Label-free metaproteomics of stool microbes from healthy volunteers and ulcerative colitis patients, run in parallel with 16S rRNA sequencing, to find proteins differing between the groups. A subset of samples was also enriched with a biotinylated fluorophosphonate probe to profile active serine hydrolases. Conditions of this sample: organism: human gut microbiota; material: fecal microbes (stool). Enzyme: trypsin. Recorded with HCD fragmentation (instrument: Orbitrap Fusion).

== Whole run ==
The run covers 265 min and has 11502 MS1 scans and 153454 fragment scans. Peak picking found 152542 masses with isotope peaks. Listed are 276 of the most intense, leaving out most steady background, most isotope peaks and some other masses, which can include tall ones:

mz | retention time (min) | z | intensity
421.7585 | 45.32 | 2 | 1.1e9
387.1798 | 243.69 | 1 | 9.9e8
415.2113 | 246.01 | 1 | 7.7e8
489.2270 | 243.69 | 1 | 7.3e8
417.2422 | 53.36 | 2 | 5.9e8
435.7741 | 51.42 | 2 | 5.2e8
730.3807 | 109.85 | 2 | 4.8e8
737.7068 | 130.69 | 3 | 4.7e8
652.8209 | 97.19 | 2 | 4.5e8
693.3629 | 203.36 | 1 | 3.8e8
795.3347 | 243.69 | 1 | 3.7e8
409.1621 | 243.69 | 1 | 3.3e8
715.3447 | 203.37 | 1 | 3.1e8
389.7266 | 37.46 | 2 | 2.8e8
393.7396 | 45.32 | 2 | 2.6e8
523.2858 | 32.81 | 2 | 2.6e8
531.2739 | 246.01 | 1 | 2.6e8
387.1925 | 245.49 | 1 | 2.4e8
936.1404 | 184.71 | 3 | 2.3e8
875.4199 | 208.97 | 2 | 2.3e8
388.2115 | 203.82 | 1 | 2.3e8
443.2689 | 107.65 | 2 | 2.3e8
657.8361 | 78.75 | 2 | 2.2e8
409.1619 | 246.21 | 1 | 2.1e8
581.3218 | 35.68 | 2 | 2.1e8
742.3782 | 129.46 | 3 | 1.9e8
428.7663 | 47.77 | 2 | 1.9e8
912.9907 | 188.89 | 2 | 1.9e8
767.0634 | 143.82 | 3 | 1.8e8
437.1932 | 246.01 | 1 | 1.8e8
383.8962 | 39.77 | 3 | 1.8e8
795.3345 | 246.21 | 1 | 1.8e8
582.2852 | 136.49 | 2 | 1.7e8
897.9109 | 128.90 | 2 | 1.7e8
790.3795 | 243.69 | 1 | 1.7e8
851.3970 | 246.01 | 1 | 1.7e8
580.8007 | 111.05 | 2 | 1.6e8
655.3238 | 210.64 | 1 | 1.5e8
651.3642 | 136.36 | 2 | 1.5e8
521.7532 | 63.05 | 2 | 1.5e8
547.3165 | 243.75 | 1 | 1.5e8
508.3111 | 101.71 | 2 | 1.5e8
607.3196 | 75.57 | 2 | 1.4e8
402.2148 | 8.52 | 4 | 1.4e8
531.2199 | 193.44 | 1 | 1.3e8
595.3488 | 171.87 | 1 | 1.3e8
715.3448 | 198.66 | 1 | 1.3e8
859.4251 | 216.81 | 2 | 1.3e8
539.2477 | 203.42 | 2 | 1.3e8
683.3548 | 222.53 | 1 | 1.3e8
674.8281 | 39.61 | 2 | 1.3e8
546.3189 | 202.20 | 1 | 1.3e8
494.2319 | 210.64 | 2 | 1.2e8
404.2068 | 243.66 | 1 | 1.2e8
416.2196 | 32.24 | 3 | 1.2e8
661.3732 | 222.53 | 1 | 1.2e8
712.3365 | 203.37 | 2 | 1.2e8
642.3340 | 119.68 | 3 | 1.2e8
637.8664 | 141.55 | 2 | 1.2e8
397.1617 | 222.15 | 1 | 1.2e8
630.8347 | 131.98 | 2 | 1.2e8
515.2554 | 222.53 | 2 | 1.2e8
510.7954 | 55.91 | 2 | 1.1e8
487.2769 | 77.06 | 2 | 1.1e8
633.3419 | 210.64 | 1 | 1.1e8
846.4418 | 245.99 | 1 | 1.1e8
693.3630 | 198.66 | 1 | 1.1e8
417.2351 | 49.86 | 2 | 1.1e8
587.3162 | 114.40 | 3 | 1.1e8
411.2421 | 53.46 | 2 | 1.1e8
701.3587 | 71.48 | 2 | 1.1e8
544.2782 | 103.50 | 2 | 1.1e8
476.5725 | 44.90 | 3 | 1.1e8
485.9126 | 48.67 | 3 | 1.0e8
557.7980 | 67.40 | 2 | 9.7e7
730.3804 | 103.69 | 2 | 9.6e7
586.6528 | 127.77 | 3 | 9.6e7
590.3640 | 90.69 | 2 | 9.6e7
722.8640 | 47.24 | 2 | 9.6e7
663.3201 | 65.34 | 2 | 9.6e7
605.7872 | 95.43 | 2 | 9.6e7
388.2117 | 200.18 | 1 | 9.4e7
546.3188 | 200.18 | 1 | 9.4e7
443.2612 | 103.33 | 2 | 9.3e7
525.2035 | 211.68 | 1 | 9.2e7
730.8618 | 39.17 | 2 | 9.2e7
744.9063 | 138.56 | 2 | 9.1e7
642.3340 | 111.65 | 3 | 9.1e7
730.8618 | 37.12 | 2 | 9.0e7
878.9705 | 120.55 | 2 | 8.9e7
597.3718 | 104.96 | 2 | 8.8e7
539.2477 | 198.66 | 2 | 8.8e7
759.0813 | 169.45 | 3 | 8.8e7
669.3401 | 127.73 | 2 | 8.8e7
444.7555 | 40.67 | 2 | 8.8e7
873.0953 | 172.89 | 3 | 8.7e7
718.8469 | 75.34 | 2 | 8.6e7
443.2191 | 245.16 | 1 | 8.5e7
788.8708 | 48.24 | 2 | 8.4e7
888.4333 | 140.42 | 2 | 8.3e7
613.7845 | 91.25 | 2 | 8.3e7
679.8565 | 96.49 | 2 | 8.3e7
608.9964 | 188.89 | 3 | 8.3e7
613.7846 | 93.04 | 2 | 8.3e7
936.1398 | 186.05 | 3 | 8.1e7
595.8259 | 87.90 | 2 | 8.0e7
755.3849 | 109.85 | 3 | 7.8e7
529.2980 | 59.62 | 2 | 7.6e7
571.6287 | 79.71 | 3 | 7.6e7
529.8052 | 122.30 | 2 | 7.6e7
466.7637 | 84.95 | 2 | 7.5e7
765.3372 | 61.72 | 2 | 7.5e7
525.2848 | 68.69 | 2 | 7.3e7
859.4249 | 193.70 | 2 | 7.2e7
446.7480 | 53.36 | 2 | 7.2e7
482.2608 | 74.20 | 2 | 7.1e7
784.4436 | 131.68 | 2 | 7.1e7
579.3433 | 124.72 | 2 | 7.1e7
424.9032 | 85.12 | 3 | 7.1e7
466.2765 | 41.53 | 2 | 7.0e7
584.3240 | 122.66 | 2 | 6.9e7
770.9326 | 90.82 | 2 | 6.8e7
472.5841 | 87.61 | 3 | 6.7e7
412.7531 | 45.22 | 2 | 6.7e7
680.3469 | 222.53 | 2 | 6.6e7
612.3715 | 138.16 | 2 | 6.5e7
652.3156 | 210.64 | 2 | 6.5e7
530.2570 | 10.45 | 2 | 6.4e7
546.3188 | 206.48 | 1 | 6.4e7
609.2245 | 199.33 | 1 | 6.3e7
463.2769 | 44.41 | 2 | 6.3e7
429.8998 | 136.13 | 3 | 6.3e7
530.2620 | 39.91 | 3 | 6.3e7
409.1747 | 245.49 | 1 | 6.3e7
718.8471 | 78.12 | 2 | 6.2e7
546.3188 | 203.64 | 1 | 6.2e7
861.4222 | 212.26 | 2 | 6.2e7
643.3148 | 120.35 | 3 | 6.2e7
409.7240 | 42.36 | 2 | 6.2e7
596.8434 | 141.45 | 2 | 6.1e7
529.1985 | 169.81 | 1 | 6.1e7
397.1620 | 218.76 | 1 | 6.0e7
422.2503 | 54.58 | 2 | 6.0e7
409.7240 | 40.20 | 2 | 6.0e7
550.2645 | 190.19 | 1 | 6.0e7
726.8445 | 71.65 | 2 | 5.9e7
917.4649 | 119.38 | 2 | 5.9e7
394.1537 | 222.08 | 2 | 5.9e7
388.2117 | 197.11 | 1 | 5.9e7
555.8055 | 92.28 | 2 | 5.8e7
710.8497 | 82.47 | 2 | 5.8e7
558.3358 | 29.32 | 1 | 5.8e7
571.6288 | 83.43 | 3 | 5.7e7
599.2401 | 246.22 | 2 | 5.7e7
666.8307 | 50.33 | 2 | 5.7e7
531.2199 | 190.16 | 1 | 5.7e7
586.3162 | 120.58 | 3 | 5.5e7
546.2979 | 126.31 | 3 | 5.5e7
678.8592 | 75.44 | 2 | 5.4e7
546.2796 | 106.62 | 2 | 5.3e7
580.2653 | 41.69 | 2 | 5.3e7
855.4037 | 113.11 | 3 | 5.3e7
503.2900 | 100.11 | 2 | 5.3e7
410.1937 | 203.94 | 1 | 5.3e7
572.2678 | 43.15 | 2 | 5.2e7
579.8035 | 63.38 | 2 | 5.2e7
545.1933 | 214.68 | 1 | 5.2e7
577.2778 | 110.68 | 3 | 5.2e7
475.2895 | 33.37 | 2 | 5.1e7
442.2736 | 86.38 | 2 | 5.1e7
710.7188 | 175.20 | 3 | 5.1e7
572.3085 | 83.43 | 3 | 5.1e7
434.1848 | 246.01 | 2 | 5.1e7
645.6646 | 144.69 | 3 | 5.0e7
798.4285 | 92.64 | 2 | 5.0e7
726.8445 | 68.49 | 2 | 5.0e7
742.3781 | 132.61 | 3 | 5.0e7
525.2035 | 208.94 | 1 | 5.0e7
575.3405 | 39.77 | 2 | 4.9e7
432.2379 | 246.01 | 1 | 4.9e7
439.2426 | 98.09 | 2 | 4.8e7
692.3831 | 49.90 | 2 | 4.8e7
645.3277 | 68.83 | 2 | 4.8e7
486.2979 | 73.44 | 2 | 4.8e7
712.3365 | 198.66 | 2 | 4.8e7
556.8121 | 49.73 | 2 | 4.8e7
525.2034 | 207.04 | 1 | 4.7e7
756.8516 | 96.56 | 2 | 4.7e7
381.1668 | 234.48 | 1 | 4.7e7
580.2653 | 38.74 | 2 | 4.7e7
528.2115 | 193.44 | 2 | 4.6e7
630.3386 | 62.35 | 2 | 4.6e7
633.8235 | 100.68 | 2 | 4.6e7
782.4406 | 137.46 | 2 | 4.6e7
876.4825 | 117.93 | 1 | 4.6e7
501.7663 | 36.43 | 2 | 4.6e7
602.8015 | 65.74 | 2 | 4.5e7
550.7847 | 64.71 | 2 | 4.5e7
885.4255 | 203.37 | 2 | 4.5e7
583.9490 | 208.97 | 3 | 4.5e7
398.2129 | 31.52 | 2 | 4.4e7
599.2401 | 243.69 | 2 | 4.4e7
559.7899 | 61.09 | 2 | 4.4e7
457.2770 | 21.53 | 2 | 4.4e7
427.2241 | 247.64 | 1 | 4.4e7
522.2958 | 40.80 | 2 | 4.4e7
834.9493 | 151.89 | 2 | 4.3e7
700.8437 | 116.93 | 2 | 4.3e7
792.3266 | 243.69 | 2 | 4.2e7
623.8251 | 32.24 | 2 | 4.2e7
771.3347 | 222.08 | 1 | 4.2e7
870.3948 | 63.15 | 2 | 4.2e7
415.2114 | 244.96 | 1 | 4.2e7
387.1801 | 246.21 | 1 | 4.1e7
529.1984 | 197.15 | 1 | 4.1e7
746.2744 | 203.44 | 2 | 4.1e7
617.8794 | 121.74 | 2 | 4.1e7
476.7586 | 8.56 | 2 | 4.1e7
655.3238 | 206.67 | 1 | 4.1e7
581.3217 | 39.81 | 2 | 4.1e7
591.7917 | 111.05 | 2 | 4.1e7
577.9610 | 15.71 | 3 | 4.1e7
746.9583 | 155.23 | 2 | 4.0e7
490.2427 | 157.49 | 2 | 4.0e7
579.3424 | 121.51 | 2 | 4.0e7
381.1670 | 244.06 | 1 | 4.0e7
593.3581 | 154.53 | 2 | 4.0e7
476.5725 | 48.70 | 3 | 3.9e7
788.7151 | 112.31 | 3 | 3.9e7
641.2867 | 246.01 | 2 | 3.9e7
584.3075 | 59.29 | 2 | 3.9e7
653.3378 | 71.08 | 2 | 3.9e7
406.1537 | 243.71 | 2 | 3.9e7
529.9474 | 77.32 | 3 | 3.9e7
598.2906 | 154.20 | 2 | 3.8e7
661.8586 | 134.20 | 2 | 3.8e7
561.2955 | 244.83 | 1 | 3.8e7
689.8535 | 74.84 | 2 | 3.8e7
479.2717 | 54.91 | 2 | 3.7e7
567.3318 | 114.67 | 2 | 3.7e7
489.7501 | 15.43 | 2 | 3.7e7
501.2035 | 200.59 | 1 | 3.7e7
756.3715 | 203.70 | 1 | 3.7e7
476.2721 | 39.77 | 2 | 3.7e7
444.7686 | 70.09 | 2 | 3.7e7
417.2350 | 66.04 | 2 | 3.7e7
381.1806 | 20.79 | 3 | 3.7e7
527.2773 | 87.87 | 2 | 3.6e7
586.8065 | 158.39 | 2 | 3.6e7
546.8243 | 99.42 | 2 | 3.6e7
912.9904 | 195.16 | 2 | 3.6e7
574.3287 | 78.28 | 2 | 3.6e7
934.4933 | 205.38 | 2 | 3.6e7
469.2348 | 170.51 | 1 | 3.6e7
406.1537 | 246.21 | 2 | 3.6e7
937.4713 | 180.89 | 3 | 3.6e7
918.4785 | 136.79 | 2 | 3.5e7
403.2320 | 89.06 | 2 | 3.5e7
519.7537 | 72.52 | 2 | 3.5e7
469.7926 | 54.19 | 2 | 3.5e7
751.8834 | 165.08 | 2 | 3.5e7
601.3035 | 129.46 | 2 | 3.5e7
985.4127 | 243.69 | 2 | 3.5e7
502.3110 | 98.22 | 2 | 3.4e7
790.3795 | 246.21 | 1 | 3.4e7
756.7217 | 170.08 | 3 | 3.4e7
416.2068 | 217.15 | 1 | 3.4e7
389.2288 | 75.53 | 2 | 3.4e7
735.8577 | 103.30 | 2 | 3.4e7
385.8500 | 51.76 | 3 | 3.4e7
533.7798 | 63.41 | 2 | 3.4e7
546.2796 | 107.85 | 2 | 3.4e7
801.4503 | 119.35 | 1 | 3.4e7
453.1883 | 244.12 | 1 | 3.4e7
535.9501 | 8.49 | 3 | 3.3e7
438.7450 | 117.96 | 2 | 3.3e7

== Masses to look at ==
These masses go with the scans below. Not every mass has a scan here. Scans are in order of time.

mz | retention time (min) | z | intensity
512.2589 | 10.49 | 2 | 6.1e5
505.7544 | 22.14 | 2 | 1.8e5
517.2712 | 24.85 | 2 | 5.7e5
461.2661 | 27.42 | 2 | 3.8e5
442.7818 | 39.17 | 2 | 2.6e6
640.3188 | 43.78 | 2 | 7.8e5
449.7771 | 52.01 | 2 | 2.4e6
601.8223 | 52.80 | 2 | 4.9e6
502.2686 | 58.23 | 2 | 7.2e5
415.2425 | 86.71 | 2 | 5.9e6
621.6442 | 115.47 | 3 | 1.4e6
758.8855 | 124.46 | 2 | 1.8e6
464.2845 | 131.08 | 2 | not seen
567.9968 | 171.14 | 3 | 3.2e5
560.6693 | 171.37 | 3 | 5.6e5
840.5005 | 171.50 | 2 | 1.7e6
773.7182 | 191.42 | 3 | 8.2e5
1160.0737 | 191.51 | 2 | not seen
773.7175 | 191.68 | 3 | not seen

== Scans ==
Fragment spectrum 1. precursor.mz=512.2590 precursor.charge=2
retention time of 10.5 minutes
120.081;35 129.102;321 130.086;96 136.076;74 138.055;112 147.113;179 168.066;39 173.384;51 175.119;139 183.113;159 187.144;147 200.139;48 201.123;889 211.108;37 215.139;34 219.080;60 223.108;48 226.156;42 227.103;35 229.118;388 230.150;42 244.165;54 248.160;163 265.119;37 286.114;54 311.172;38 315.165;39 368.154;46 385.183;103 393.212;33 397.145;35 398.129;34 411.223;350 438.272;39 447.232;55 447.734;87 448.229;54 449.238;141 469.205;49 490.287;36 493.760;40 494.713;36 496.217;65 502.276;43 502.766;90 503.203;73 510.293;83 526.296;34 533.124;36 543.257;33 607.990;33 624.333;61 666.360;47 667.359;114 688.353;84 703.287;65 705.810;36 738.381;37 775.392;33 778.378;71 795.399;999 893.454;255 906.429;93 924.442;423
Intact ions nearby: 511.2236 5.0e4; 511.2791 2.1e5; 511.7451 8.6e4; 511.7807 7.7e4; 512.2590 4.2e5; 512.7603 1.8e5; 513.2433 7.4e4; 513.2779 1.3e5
Top candidate: VEGNNVYTK (very high)
Assignments: 795.399: y(7), 201.123: a(2), 924.442: y(8), 229.118: b(2), 411.223: y(3), 129.102: y(1)-H2O, 147.113: y(1), 248.160: y(2), 385.183: int. GNNV, 130.086: y(1)-NH3, 906.429: y(8)-H2O, 510.293: y(4), 136.076: imm(Y), 778.378: y(7)-NH3, 496.217: b(5)-H2O, 624.333: y(5), 286.114: int. GNN, 230.150: y(2)-H2O, 211.108: b(2)-H2O, 738.381: y(6), 265.119: int. YT, 393.212: y(3)-H2O

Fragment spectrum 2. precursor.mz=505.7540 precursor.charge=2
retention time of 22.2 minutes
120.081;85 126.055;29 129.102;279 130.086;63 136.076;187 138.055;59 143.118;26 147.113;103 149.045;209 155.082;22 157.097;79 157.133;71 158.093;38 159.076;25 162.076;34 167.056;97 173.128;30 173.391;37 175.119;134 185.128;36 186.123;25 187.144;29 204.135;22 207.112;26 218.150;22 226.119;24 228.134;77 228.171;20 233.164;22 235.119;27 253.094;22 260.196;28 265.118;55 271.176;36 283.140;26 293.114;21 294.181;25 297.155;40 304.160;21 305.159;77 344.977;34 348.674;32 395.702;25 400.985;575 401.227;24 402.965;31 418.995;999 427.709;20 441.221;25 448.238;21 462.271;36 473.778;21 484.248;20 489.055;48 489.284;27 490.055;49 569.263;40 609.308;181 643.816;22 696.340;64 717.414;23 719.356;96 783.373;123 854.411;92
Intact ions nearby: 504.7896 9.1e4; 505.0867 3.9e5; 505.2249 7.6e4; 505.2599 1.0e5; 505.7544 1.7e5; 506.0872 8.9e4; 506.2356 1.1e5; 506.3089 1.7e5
Top candidate: [+43.0058]-LASSPAHER (high)
Assignments: 129.102: a(1), 609.308: y(5), 175.119: y(1), 783.373: y(7), 854.411: y(8), 157.097: b(1), 305.159: y(5)++, 228.134: b(2), 696.340: y(6), 297.155: b(3)-H2O, 158.093: y(1)-NH3, 348.674: y(6)++, 441.221: y(3), 304.160: y(2), 427.709: y(8)++

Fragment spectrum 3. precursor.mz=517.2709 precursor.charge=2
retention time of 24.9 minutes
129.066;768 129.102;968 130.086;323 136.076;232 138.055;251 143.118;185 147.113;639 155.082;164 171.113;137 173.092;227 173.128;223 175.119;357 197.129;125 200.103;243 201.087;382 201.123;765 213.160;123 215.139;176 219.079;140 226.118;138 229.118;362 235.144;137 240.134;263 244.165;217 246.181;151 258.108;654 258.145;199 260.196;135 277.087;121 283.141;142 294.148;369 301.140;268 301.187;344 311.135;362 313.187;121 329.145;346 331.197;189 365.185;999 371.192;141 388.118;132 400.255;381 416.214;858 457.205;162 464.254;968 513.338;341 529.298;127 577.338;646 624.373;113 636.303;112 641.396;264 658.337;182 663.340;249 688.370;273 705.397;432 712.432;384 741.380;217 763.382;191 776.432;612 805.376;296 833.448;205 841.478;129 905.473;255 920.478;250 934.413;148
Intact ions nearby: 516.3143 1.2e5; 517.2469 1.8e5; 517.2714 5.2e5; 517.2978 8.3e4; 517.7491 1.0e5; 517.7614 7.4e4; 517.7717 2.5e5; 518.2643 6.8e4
Top candidate: GAEAQIVAM[+15.9949]K (very high)
Assignments: 365.185: y(3), 464.254: y(4), 129.102: y(1)-H2O, 129.066: b(2), 258.108: b(3), 577.338: y(5), 147.113: y(1), 776.432: y(7), 705.397: y(6), 712.432: y(7)-CH4SO, 400.255: y(4)-CH4SO, 294.148: y(2), 311.135: b(4)-H2O, 329.145: b(4), 301.187: y(3)-CH4SO, 513.338: y(5)-CH4SO, 130.086: y(1)-NH3, 688.370: y(6)-NH3, 641.396: y(6)-CH4SO, 905.473: y(8), 457.205: b(5), 841.478: y(8)-CH4SO, 313.187: int. AQI
Looks chimeric with: VEM[+15.9949]ELPGDK, charge 2, m/z 517.25; its peaks: 229.118: b(2), 416.214: y(4), 529.298: y(5), 658.337: y(6), 805.376: y(7), 934.413: y(8)

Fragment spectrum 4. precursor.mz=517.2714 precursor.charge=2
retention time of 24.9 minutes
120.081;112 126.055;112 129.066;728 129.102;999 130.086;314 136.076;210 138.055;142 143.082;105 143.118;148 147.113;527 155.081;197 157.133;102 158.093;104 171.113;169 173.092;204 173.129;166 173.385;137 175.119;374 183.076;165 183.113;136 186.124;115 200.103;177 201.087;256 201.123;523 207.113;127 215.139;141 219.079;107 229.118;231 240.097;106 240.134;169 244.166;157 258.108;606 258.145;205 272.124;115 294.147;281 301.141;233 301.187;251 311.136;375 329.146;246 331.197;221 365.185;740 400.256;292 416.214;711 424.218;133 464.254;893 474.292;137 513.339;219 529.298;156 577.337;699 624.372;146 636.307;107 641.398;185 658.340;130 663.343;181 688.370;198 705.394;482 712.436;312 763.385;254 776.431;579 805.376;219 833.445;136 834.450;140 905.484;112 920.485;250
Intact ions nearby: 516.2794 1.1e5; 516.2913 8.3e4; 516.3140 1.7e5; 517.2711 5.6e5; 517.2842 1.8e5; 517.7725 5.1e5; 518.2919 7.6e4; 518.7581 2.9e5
The same precursor as scan 3 and at about the same time. The peaks in common include scan 3's y(1), y(2), y(3), y(4), y(5), y(6), y(7) and y(8).
Top candidate: GAEAQIVAM[+15.9949]K (very high)
Assignments: 129.102: y(1)-H2O, 464.254: y(4), 365.185: y(3), 129.066: b(2), 577.337: y(5), 258.108: b(3), 776.431: y(7), 147.113: y(1), 705.394: y(6), 311.136: b(4)-H2O, 130.086: y(1)-NH3, 712.436: y(7)-CH4SO, 400.256: y(4)-CH4SO, 294.147: y(2), 201.087: int. AE, 301.187: y(3)-CH4SO, 329.146: b(4), 513.339: y(5)-CH4SO, 173.092: int. AE-CO, 688.370: y(6)-NH3, 641.398: y(6)-CH4SO, 200.103: int. AQ, 171.113: int. VA, 183.076: int. AE-H2O, 143.118: int. VA-CO, 272.124: int. AEA, 905.484: y(8), 219.079: int. AM[+15.9949], 240.097: b(3)-H2O
Looks chimeric with: VEM[+15.9949]ELPGDK, charge 2, m/z 517.25; its peaks: 229.118: b(2), 416.214: y(4), 529.298: y(5), 658.340: y(6), 805.376: y(7)

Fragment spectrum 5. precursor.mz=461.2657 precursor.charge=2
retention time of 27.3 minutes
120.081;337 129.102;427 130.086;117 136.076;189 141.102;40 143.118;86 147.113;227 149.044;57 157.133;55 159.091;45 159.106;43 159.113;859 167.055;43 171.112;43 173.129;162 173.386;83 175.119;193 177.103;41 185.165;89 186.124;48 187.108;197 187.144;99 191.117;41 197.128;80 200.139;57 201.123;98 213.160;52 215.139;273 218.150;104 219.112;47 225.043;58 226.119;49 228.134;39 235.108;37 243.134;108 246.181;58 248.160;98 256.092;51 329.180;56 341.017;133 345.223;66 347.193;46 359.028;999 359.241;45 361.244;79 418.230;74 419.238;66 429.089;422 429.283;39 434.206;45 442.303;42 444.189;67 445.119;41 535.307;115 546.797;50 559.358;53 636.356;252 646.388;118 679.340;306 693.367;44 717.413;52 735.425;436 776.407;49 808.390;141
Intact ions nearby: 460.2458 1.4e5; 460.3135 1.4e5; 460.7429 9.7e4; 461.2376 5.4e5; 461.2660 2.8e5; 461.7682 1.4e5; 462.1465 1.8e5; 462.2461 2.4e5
Top candidate: SVVTSSLTK (high)
Assignments: 159.113: a(2), 735.425: y(7), 129.102: y(1)-H2O, 636.356: y(6), 147.113: y(1), 187.108: b(2), 130.086: y(1)-NH3, 535.307: y(5), 248.160: y(2), 361.244: y(3), 717.413: y(7)-H2O

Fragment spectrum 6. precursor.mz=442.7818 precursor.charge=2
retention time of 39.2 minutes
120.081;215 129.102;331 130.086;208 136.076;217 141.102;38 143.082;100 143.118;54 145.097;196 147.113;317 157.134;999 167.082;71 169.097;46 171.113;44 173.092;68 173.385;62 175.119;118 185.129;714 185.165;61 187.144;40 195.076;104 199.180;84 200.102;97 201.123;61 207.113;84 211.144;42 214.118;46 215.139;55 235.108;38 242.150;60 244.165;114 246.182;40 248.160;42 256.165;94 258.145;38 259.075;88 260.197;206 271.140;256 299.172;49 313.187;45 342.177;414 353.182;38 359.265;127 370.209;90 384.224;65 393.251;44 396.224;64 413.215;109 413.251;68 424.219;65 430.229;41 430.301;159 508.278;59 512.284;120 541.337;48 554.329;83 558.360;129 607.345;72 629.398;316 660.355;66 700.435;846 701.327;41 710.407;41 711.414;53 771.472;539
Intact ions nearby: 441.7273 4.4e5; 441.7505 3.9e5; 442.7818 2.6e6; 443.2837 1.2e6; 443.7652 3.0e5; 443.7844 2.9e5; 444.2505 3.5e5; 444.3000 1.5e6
Top candidate: LAAAQAVLK (very high)
Assignments: 157.134: a(2), 700.435: y(7), 185.129: b(2), 771.472: y(8), 342.177: int. AAAQ, 129.102: y(1)-H2O, 147.113: y(1), 629.398: y(6), 271.140: int. AAQ, 130.086: y(1)-NH3, 260.197: y(2), 430.301: y(4), 558.360: y(5), 359.265: y(3), 143.082: int. AA, 200.102: int. AQ, 256.165: b(3), 370.209: int. AQAV, 143.118: int. AV-CO, 299.172: int. QAV, 541.337: y(5)-NH3, 214.118: int. AAA, 171.113: int. AV

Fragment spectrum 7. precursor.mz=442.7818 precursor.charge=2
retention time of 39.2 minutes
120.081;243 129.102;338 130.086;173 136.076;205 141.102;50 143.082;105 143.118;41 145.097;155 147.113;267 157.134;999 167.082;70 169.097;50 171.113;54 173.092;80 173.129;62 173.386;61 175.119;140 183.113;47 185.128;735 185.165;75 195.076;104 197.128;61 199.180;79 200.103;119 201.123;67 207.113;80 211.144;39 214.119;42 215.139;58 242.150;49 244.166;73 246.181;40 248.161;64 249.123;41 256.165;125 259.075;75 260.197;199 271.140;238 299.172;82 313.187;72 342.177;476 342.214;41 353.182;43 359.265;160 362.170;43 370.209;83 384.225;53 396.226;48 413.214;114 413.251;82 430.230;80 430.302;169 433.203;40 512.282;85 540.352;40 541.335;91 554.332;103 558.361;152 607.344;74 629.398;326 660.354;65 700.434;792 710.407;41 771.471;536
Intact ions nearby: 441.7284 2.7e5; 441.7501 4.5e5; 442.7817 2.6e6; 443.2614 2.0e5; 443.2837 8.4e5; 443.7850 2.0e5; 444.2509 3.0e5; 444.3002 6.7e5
Same precursor as scan 6 and at about the same time. Recurring here: that scan's y(1), y(2), y(3), y(4), y(5), y(6), y(7) and y(8).
Top candidate: LAAAQAVLK (very high)
Assignments: 157.134: a(2), 700.434: y(7), 185.128: b(2), 771.471: y(8), 342.177: int. AAAQ, 129.102: y(1)-H2O, 629.398: y(6), 147.113: y(1), 271.140: int. AAQ, 260.197: y(2), 130.086: y(1)-NH3, 430.302: y(4), 359.265: y(3), 558.361: y(5), 256.165: b(3), 200.103: int. AQ, 143.082: int. AA, 541.335: y(5)-NH3, 370.209: int. AQAV, 299.172: int. QAV, 171.113: int. AV, 214.119: int. AAA, 143.118: int. AV-CO

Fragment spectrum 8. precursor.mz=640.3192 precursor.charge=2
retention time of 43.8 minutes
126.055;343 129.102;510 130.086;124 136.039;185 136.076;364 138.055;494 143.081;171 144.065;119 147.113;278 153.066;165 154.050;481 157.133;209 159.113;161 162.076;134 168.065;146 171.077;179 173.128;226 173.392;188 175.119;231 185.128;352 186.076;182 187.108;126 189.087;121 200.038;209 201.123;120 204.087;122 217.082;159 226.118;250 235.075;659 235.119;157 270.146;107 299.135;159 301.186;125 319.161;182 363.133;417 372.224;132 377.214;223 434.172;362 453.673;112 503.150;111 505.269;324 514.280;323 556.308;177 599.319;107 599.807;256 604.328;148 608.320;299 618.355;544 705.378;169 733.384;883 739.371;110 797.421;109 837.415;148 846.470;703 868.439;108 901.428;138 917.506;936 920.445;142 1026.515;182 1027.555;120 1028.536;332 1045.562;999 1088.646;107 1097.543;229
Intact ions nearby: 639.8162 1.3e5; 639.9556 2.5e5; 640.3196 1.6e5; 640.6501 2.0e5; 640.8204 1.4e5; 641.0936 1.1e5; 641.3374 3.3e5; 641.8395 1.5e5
Top candidate: SM[+15.9949]QALDIQTTR (very high)
Assignments: 1045.562: y(9), 917.506: y(8), 733.384: y(6), 846.470: y(7), 235.075: b(2), 618.355: y(5), 363.133: b(3), 434.172: b(4), 185.128: int. AL, 1028.536: y(9)-NH3, 505.269: y(4), 514.280: y(9)-H2O++, 608.320: p-CH4SO++, 175.119: y(1), 377.214: y(3), 157.133: int. AL-CO, 171.077: b(2)-CH4SO, 299.135: b(3)-CH4SO, 1027.555: y(9)-H2O

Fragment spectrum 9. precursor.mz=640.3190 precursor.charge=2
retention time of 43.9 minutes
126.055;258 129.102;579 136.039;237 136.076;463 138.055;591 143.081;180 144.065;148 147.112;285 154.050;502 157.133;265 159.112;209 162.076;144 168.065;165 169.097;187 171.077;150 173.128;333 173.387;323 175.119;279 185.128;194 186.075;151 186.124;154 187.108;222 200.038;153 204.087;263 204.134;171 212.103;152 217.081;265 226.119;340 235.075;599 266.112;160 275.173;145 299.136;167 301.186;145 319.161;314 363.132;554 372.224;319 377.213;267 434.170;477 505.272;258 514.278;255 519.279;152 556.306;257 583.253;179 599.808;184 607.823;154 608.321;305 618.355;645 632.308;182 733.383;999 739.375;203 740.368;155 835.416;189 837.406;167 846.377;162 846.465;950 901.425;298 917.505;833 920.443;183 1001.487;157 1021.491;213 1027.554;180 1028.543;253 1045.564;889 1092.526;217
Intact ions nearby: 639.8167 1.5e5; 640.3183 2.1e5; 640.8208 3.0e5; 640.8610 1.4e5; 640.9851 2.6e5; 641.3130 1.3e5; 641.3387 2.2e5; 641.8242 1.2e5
Same precursor as scan 8 and at about the same time. Shared peaks include scan 8's y(1), y(3), y(4), y(5), y(6), y(7), y(8) and y(9).
Top candidate: SM[+15.9949]QALDIQTTR (very high)
Assignments: 733.383: y(6), 846.465: y(7), 1045.564: y(9), 917.505: y(8), 618.355: y(5), 235.075: b(2), 363.132: b(3), 434.170: b(4), 608.321: p-CH4SO++, 175.119: y(1), 377.213: y(3), 505.272: y(4), 514.278: y(9)-H2O++, 1028.543: y(9)-NH3, 1027.554: y(9)-H2O, 299.136: b(3)-CH4SO, 171.077: b(2)-CH4SO

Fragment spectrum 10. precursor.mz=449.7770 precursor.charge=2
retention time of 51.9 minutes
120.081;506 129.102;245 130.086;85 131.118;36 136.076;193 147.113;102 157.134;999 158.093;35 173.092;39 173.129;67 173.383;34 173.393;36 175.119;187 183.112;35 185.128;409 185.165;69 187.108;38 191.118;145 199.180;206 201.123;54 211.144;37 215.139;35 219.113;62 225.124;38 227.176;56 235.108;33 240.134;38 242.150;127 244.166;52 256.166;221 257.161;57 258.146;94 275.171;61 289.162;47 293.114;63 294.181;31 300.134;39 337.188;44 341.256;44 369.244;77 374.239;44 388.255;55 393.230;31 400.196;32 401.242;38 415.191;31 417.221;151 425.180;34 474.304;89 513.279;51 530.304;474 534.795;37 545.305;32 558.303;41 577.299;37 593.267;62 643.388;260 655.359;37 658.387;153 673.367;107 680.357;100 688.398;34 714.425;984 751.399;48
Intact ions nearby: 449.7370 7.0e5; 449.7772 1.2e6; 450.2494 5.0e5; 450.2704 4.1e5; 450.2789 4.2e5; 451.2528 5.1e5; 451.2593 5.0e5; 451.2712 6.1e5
Top candidate: AIAILQNR (very high)
Assignments: 157.134: a(2), 714.425: y(6), 530.304: y(4), 185.128: b(2), 643.388: y(5), 256.166: b(3), 199.180: int. IL-CO, 175.119: y(1), 417.221: y(3), 242.150: int. LQ, 227.176: int. IL, 513.279: y(4)-NH3, 289.162: y(2), 158.093: y(1)-NH3, 400.196: y(3)-NH3

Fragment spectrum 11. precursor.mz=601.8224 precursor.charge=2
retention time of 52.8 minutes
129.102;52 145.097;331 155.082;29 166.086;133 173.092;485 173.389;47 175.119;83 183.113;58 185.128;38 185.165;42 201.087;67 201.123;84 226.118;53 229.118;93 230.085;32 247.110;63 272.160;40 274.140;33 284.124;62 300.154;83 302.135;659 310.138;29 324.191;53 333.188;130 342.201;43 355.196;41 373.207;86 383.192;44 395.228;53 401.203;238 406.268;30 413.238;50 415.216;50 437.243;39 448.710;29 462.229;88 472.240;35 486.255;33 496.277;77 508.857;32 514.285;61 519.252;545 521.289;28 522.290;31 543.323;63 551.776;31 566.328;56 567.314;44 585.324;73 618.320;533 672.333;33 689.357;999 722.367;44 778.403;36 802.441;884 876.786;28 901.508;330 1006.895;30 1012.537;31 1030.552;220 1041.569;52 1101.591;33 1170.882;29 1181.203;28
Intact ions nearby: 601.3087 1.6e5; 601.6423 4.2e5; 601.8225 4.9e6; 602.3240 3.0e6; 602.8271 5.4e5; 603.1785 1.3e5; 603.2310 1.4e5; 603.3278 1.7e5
Top candidate: TAEVLAVGEGTR (very high)
Assignments: 689.357: y(7), 802.441: y(8), 302.135: b(3), 519.252: y(5), 618.320: y(6), 173.092: b(2), 145.097: a(2), 901.508: y(9), 401.203: b(4), 1030.552: y(10), 333.188: y(3), 229.118: int. EV, 462.229: y(4), 373.207: a(4), 201.123: int. EV-CO, 175.119: y(1), 300.154: int. AEV, 496.277: b(5)-H2O, 585.324: b(6), 201.087: int. AE, 284.124: b(3)-H2O, 514.285: b(5), 324.191: int. EVL-H2O, 413.238: int. AEVL, 567.314: b(6)-H2O, 383.192: b(4)-H2O, 342.201: int. EVL, 185.128: int. LA, 672.333: y(7)-NH3, 274.140: a(3), 1101.591: y(11), 1012.537: y(10)-H2O, 155.082: b(2)-H2O

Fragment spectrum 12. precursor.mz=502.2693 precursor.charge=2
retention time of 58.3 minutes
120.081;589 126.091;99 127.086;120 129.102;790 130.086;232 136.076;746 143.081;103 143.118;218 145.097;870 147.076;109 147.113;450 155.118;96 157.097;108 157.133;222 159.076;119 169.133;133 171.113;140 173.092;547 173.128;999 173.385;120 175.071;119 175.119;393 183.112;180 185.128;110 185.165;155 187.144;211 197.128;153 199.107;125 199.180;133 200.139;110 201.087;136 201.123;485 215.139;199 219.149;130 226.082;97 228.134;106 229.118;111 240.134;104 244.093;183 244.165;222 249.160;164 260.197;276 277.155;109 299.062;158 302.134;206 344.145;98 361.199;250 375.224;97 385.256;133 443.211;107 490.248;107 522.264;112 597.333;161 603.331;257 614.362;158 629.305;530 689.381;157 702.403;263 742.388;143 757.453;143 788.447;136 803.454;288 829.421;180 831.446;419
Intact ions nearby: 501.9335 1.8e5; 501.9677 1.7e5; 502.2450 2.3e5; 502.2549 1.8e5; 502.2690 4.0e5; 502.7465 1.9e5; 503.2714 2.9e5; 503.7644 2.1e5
Top candidate: TAEVLDDIK (very high)
Assignments: 145.097: a(2), 129.102: y(1)-H2O, 173.092: b(2), 147.113: y(1), 831.446: y(7), 260.197: y(2), 702.403: y(6), 603.331: y(5), 130.086: y(1)-NH3, 302.134: b(3), 490.248: y(4), 443.211: int. VLDD, 344.145: int. LDD, 375.224: y(3)

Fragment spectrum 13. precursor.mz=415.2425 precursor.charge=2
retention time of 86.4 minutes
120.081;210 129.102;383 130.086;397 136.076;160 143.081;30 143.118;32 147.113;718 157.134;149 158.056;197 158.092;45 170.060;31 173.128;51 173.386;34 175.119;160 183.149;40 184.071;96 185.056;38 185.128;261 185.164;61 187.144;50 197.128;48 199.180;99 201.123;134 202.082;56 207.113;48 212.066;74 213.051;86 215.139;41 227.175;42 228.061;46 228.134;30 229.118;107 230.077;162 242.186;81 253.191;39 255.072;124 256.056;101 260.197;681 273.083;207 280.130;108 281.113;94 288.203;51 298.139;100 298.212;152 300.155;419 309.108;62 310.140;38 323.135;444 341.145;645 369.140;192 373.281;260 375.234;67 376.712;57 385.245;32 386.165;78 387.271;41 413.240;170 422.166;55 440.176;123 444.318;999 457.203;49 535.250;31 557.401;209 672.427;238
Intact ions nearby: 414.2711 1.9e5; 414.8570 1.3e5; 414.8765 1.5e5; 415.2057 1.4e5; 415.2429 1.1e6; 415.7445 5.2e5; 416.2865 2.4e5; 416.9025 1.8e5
Top candidate: [+43.0058]-NDIALIK (very low); [+43.0058]-NDIALLK (very low)
Assignments under the best match: 444.318: y(4), 147.113: y(1), 260.197: y(2), 300.155: int. DIA, 130.086: y(1)-NH3, 129.102: y(1)-H2O, 185.128: int. IA, 373.281: y(3), 672.427: y(6), 557.401: y(5), 273.083: b(2), 158.056: b(1), 369.140: b(3)-NH3, 413.240: int. DIAL, 298.212: int. IAL, 157.134: int. IA-CO, 201.123: int. DI-CO, 255.072: b(2)-H2O, 440.176: b(4)-NH3, 229.118: int. DI, 256.056: b(2)-NH3, 199.180: int. LI-CO, 242.186: y(2)-H2O, 386.165: b(3), 457.203: b(4), 227.175: int. LI

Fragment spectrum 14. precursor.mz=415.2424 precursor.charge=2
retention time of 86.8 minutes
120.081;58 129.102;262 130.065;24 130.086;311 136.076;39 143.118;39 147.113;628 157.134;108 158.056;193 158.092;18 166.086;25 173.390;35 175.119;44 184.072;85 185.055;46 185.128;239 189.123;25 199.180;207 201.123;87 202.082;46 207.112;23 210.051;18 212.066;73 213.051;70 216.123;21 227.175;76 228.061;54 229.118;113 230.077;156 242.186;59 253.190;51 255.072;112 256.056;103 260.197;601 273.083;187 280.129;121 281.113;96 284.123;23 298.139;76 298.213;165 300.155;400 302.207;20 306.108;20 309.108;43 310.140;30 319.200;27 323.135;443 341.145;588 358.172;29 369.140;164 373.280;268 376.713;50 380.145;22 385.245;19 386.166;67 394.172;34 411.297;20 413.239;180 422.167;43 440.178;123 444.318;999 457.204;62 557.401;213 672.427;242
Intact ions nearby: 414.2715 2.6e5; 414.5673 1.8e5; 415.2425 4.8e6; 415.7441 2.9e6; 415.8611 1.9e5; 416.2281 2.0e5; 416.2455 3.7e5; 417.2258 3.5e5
Top candidate: [+43.0058]-NDIALIK (low); [+43.0058]-NDIALLK (low)
Assignments under the best match: 444.318: y(4), 147.113: y(1), 260.197: y(2), 300.155: int. DIA, 130.086: y(1)-NH3, 373.280: y(3), 129.102: y(1)-H2O, 672.427: y(6), 185.128: int. IA, 557.401: y(5), 199.180: int. LI-CO, 158.056: b(1), 273.083: b(2), 413.239: int. DIAL, 298.213: int. IAL, 369.140: b(3)-NH3, 440.178: b(4)-NH3, 229.118: int. DI, 255.072: b(2)-H2O, 157.134: int. IA-CO, 256.056: b(2)-NH3, 201.123: int. DI-CO, 227.175: int. LI, 386.166: b(3), 457.204: b(4), 242.186: y(2)-H2O, 358.172: a(3), 411.297: int. IALI

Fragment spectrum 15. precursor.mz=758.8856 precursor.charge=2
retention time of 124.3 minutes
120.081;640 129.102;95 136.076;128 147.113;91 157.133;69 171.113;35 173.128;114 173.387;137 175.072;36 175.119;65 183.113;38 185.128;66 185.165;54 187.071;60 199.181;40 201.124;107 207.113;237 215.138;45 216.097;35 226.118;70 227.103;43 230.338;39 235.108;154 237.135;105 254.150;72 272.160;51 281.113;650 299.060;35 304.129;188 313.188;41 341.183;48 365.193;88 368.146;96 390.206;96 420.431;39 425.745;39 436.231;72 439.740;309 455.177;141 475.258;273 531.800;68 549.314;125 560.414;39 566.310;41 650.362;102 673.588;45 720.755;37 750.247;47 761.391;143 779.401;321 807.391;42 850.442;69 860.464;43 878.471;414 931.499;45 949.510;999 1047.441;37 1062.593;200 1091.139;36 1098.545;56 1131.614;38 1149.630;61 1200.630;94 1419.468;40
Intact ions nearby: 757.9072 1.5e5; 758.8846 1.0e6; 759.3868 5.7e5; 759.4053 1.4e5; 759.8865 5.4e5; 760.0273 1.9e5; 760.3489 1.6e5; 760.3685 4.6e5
Top candidate: VHQALTEVAISSFD (very high)
Assignments: 949.510: b(9), 281.113: y(2), 120.081: imm(F), 878.471: b(8), 779.401: b(7), 439.740: b(8)++, 475.258: b(9)++, 207.113: int. SF-CO, 1062.593: b(10), 235.108: int. SF, 761.391: b(7)-H2O, 455.177: y(4), 549.314: b(5), 173.128: int. IS-CO, 201.124: int. IS, 237.135: b(2), 650.362: b(6), 368.146: y(3), 390.206: b(7)++, 365.193: b(3), 254.150: int. AIS-H2O, 436.231: b(4), 157.133: int. AL-CO, 531.800: b(10)++, 185.128: int. AL, 1149.630: b(11), 272.160: int. AIS, 215.138: int. LT, 931.499: b(9)-H2O, 860.464: b(8)-H2O, 313.188: int. QAL, 566.310: b(11)-H2O++, 183.113: int. IS-H2O, 1131.614: b(11)-H2O, 175.072: int. SS, 171.113: int. VA

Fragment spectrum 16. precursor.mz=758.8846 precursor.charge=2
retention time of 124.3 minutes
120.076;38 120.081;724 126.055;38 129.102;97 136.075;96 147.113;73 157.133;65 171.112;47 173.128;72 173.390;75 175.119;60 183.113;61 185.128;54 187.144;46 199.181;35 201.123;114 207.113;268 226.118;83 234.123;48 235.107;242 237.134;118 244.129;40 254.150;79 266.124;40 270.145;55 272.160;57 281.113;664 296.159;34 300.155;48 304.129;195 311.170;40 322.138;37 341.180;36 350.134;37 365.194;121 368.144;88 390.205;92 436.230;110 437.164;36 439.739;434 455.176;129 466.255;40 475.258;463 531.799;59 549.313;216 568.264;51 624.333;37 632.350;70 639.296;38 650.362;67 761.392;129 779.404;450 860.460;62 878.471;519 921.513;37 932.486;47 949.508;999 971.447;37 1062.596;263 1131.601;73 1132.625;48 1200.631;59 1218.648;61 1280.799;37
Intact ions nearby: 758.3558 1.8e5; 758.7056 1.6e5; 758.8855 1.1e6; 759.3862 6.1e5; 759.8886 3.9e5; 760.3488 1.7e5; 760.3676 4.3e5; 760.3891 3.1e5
Same precursor as scan 15 and at about the same time. Shared peaks include that scan's b(8)++, b(9), b(9)++, b(10), b(10)++, y(2), y(3) and y(4).
Top candidate: VHQALTEVAISSFD (very high)
Assignments: 949.508: b(9), 120.081: imm(F), 281.113: y(2), 878.471: b(8), 475.258: b(9)++, 779.404: b(7), 439.739: b(8)++, 207.113: int. SF-CO, 1062.596: b(10), 235.107: int. SF, 549.313: b(5), 304.129: int. SSF-H2O, 761.392: b(7)-H2O, 455.176: y(4), 365.194: b(3), 237.134: b(2), 201.123: int. IS, 436.230: b(4), 390.205: b(7)++, 368.144: y(3), 254.150: int. AIS-H2O, 173.128: int. IS-CO, 632.350: b(6)-H2O, 650.362: b(6), 157.133: int. AL-CO, 860.460: b(8)-H2O, 1218.648: b(12)-H2O, 183.113: int. IS-H2O, 531.799: b(10)++, 272.160: int. AIS, 185.128: int. AL, 568.264: y(5), 300.155: int. EVA, 932.486: b(9)-NH3, 171.112: int. VA, 266.124: int. HQ, 466.255: b(9)-H2O++, 639.296: y(6), 350.134: y(3)-H2O, 921.513: a(9), 322.138: int. SSF, 437.164: y(4)-H2O

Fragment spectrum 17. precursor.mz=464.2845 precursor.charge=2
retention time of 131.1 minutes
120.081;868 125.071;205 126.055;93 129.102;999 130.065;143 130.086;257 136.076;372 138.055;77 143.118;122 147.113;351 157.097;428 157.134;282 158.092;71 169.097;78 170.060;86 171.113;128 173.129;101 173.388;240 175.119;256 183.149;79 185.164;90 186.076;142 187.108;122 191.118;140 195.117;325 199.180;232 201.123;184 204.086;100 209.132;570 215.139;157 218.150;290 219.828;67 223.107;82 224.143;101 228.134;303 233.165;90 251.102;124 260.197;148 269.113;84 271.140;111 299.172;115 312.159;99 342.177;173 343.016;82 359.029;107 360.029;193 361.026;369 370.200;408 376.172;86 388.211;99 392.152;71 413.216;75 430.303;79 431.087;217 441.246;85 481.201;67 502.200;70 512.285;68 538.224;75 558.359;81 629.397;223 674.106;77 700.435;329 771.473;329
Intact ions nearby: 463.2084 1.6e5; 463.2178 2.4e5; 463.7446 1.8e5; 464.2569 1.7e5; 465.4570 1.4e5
Against scan 6, this peptide measures about 43.01 Da heavier. The peaks in common include scan 6's y(1), y(2), y(4), y(5), y(6), y(7) and y(8). Moved by the same mass: scan 6's b(2) to 228.134, b(3) to 299.172.
Top candidate: [+43.0058]-LAAAQAVLK (high)
Assignments: 129.102: a(1), 157.097: b(1), 147.113: y(1), 700.435: y(7), 771.473: y(8), 228.134: b(2), 130.086: y(1)-NH3, 629.397: y(6), 342.177: int. AAAQ, 260.197: y(2), 299.172: b(3), 271.140: int. AAQ, 558.359: y(5), 430.303: y(4)

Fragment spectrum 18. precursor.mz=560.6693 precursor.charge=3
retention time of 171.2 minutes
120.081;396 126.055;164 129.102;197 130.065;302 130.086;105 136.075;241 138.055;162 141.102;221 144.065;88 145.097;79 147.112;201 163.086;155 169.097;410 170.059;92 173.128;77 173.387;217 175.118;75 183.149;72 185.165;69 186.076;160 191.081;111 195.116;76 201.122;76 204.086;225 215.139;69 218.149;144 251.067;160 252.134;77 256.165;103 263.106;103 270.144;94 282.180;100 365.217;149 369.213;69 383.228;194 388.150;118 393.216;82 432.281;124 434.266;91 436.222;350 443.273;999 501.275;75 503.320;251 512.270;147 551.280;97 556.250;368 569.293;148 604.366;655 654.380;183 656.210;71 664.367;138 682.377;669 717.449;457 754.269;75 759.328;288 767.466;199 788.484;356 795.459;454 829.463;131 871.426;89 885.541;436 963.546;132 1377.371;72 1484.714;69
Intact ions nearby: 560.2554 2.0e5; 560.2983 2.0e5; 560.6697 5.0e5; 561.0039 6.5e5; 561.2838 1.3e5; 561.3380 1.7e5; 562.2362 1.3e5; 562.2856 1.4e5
Top candidate: IPATLEGLPAITATLAK (very high)
Assignments: 443.273: y(9)++, 682.377: b(7), 604.366: y(6), 717.449: y(7), 795.459: b(8), 885.541: y(9), 169.097: int. PA, 788.484: y(8), 503.320: y(5), 141.102: int. PA-CO, 147.112: y(1), 767.466: a(8), 129.102: y(1)-H2O, 383.228: b(4), 654.380: a(7), 365.217: b(4)-H2O, 569.293: int. PATLEG, 512.270: int. PATLE, 218.149: y(2), 664.367: b(7)-H2O, 963.546: b(10), 432.281: y(4), 130.086: y(1)-NH3, 282.180: b(3), 270.144: int. PAT, 434.266: y(9)-H2O++, 252.134: int. PAT-H2O, 201.122: y(2)-NH3, 183.149: a(2), 215.139: int. TL

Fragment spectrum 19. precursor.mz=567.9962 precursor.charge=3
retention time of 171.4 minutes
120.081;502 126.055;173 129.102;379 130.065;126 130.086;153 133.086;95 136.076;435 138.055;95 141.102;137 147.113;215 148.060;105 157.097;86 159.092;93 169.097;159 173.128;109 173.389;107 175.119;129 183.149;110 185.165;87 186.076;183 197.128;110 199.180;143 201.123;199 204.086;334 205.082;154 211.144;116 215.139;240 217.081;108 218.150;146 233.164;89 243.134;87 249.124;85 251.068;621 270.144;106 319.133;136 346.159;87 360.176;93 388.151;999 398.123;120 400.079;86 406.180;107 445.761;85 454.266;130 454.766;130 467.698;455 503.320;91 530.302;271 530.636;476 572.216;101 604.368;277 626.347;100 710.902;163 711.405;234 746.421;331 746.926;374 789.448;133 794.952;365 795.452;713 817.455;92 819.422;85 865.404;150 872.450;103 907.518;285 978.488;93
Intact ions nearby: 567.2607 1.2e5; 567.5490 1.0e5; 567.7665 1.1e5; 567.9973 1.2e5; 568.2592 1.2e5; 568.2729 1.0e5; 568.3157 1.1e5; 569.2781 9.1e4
Top candidate: no reliable match

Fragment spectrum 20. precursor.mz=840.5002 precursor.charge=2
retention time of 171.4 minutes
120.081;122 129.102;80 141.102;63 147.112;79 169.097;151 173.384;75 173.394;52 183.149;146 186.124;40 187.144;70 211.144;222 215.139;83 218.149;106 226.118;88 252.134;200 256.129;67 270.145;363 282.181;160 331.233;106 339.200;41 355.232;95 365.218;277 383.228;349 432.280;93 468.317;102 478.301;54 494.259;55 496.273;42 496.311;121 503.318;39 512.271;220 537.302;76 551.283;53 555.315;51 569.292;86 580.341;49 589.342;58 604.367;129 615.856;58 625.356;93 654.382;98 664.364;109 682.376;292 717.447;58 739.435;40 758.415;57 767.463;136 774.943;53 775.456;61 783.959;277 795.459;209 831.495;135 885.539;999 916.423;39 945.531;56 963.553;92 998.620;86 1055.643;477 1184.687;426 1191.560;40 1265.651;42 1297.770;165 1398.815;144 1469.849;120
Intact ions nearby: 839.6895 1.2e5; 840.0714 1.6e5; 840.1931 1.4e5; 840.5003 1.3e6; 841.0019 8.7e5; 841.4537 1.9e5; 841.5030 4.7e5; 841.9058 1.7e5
Same neutral mass as scan 18, at another charge and at about the same time. Shared peaks include that scan's b(10), y(1), y(2), y(4), y(5), y(6), y(7) and y(9).
Top candidate: IPATLEGLPAITATLAK (very high)
Assignments: 885.539: y(9), 1055.643: y(11), 1184.687: y(12), 270.145: int. PAT, 383.228: b(4), 682.376: b(7), 365.218: b(4)-H2O, 783.959: y(16)++, 211.144: b(2), 512.271: int. PATLE, 795.459: b(8), 252.134: int. PAT-H2O, 1297.770: y(13), 282.181: b(3), 169.097: int. PA, 183.149: a(2), 1398.815: y(14), 767.463: a(8), 831.495: p-H2O++, 604.367: y(6), 496.311: b(5), 1469.849: y(15), 664.364: b(7)-H2O, 331.233: y(3), 218.149: y(2), 468.317: a(5), 654.382: a(7), 355.232: a(4), 432.280: y(4), 625.356: b(6), 963.553: b(10), 998.620: y(10), 569.292: int. PATLEG, 215.139: int. TL, 129.102: y(1)-H2O, 147.112: y(1), 187.144: int. TL-CO, 141.102: int. PA-CO, 717.447: y(7), 945.531: b(10)-H2O, 478.301: b(5)-H2O, 555.315: int. PAITAT, 339.200: int. GLPA, 503.318: y(5)

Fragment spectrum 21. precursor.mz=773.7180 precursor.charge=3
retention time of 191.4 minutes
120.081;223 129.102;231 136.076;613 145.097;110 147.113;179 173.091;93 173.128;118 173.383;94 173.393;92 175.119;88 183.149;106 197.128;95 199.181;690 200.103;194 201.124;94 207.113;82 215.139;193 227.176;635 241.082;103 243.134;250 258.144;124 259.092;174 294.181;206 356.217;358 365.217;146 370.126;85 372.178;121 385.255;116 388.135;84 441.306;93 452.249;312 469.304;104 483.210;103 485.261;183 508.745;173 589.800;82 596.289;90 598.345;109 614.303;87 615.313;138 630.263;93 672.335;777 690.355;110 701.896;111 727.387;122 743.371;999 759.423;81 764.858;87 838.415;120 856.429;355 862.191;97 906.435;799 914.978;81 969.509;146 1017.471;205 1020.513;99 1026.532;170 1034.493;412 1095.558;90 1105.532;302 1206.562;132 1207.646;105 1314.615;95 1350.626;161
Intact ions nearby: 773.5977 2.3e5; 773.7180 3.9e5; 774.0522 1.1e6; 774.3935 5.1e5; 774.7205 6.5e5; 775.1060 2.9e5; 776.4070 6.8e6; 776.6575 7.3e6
Top candidate: LLEIEEELGSTAQYAGYSAFK (very high)
Assignments: 743.371: y(7), 906.435: y(8), 672.335: y(6), 199.181: a(2), 227.176: b(2), 136.076: imm(Y), 1034.493: y(9), 356.217: b(3), 856.429: b(7), 452.249: y(4), 1105.532: y(10), 243.134: int. LE, 129.102: y(1)-H2O, 120.081: imm(F), 294.181: y(2), 1017.471: y(9)-NH3, 200.103: int. AQ, 215.139: int. LE-CO, 485.261: int. LEIE, 147.113: y(1), 259.092: int. EE, 508.745: y(9)-H2O++, 1026.532: b(9), 1350.626: y(13), 365.217: y(3), 969.509: b(8), 615.313: y(5), 258.144: int. LGS, 727.387: b(6), 372.178: int. EIE, 838.415: b(7)-H2O, 145.097: int. TA-CO, 598.345: b(5), 469.304: b(4), 241.082: int. EE-H2O, 173.091: int. TA, 441.306: a(4), 1095.558: b(10)-H2O, 370.126: int. EEE-H2O, 388.135: int. EEE

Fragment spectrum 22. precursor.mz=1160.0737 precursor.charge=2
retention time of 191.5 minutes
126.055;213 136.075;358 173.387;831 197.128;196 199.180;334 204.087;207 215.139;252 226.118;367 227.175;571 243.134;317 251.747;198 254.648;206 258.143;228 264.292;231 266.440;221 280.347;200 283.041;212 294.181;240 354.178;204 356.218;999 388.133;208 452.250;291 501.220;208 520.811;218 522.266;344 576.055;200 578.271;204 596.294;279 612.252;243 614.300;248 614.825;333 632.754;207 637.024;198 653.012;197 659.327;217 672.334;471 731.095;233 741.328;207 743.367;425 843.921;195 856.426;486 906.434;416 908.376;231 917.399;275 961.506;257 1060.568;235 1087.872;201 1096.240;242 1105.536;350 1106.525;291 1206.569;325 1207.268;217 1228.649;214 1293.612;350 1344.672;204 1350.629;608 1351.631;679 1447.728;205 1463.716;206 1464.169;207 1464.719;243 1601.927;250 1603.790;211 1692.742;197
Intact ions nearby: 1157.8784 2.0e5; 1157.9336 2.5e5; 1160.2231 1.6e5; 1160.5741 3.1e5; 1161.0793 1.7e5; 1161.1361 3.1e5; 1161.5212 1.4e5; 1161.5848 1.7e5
The same neutral mass as scan 21, at another charge and at about the same time. Shared peaks include that scan's b(7), y(2), y(4), y(6), y(7), y(8), y(10) and y(13).
Top candidate: LLEIEEELGSTAQYAGYSAFK (very high)
Assignments: 356.218: b(3), 1351.631: y(13) M+1, 1350.629: y(13), 227.175: b(2), 856.426: b(7), 672.334: y(6), 743.367: y(7), 906.434: y(8), 136.075: imm(Y), 1105.536: y(10), 1293.612: y(12), 199.180: a(2), 1206.569: y(11), 452.250: y(4), 1464.719: y(14) M+1, 294.181: y(2), 258.143: int. LGS, 501.220: int. EIEE, 388.133: int. EEE, 1463.716: y(14)

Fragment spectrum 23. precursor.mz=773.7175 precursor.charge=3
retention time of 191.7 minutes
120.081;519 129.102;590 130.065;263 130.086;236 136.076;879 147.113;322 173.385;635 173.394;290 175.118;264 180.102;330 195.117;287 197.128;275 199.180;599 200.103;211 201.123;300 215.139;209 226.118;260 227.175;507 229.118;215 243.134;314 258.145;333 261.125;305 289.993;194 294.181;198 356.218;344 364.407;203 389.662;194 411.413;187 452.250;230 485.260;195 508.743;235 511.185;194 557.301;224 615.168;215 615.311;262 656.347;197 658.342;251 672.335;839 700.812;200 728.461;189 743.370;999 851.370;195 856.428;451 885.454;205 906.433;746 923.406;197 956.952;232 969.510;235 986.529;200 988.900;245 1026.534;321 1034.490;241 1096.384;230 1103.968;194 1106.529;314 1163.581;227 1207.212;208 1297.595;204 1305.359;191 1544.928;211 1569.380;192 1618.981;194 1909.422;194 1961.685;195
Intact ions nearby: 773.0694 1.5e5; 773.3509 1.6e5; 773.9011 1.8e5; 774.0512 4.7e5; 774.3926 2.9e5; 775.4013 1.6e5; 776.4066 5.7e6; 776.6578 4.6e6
The same precursor as scan 21 and at about the same time. Shared peaks include that scan's y(1), y(2), y(4), y(5), y(6), y(7), y(8) and y(9).
Top candidate: LLEIEEELGSTAQYAGYSAFK (very high)
Assignments: 743.370: y(7), 136.076: imm(Y), 672.335: y(6), 906.433: y(8), 199.180: a(2), 129.102: y(1)-H2O, 120.081: imm(F), 227.175: b(2), 856.428: b(7), 356.218: b(3), 258.145: int. LGS, 147.113: y(1), 1026.534: b(9), 243.134: int. LE, 615.311: y(5), 1034.490: y(9), 130.086: y(1)-NH3, 508.743: y(9)-H2O++, 969.510: b(8), 452.250: y(4), 200.103: int. AQ, 215.139: int. LE-CO, 294.181: y(2), 485.260: int. LEIE

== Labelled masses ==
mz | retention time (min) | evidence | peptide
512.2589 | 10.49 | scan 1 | VEGNNVYTK
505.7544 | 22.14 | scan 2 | [+43.0058]-LASSPAHER
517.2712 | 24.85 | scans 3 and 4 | GAEAQIVAM[+15.9949]K
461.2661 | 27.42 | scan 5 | SVVTSSLTK
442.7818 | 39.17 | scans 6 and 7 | LAAAQAVLK
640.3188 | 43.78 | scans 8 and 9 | SM[+15.9949]QALDIQTTR
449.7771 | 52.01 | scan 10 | AIAILQNR
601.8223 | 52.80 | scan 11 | TAEVLAVGEGTR
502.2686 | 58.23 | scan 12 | TAEVLDDIK
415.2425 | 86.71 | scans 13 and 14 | [+43.0058]-NDIALIK (only a guess)
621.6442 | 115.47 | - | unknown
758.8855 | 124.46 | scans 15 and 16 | VHQALTEVAISSFD
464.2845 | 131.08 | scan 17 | [+43.0058]-LAAAQAVLK
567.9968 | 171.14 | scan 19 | unknown
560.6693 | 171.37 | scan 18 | IPATLEGLPAITATLAK
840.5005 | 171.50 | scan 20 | IPATLEGLPAITATLAK
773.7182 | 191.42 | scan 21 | LLEIEEELGSTAQYAGYSAFK
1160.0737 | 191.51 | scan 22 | LLEIEEELGSTAQYAGYSAFK
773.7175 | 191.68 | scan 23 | LLEIEEELGSTAQYAGYSAFK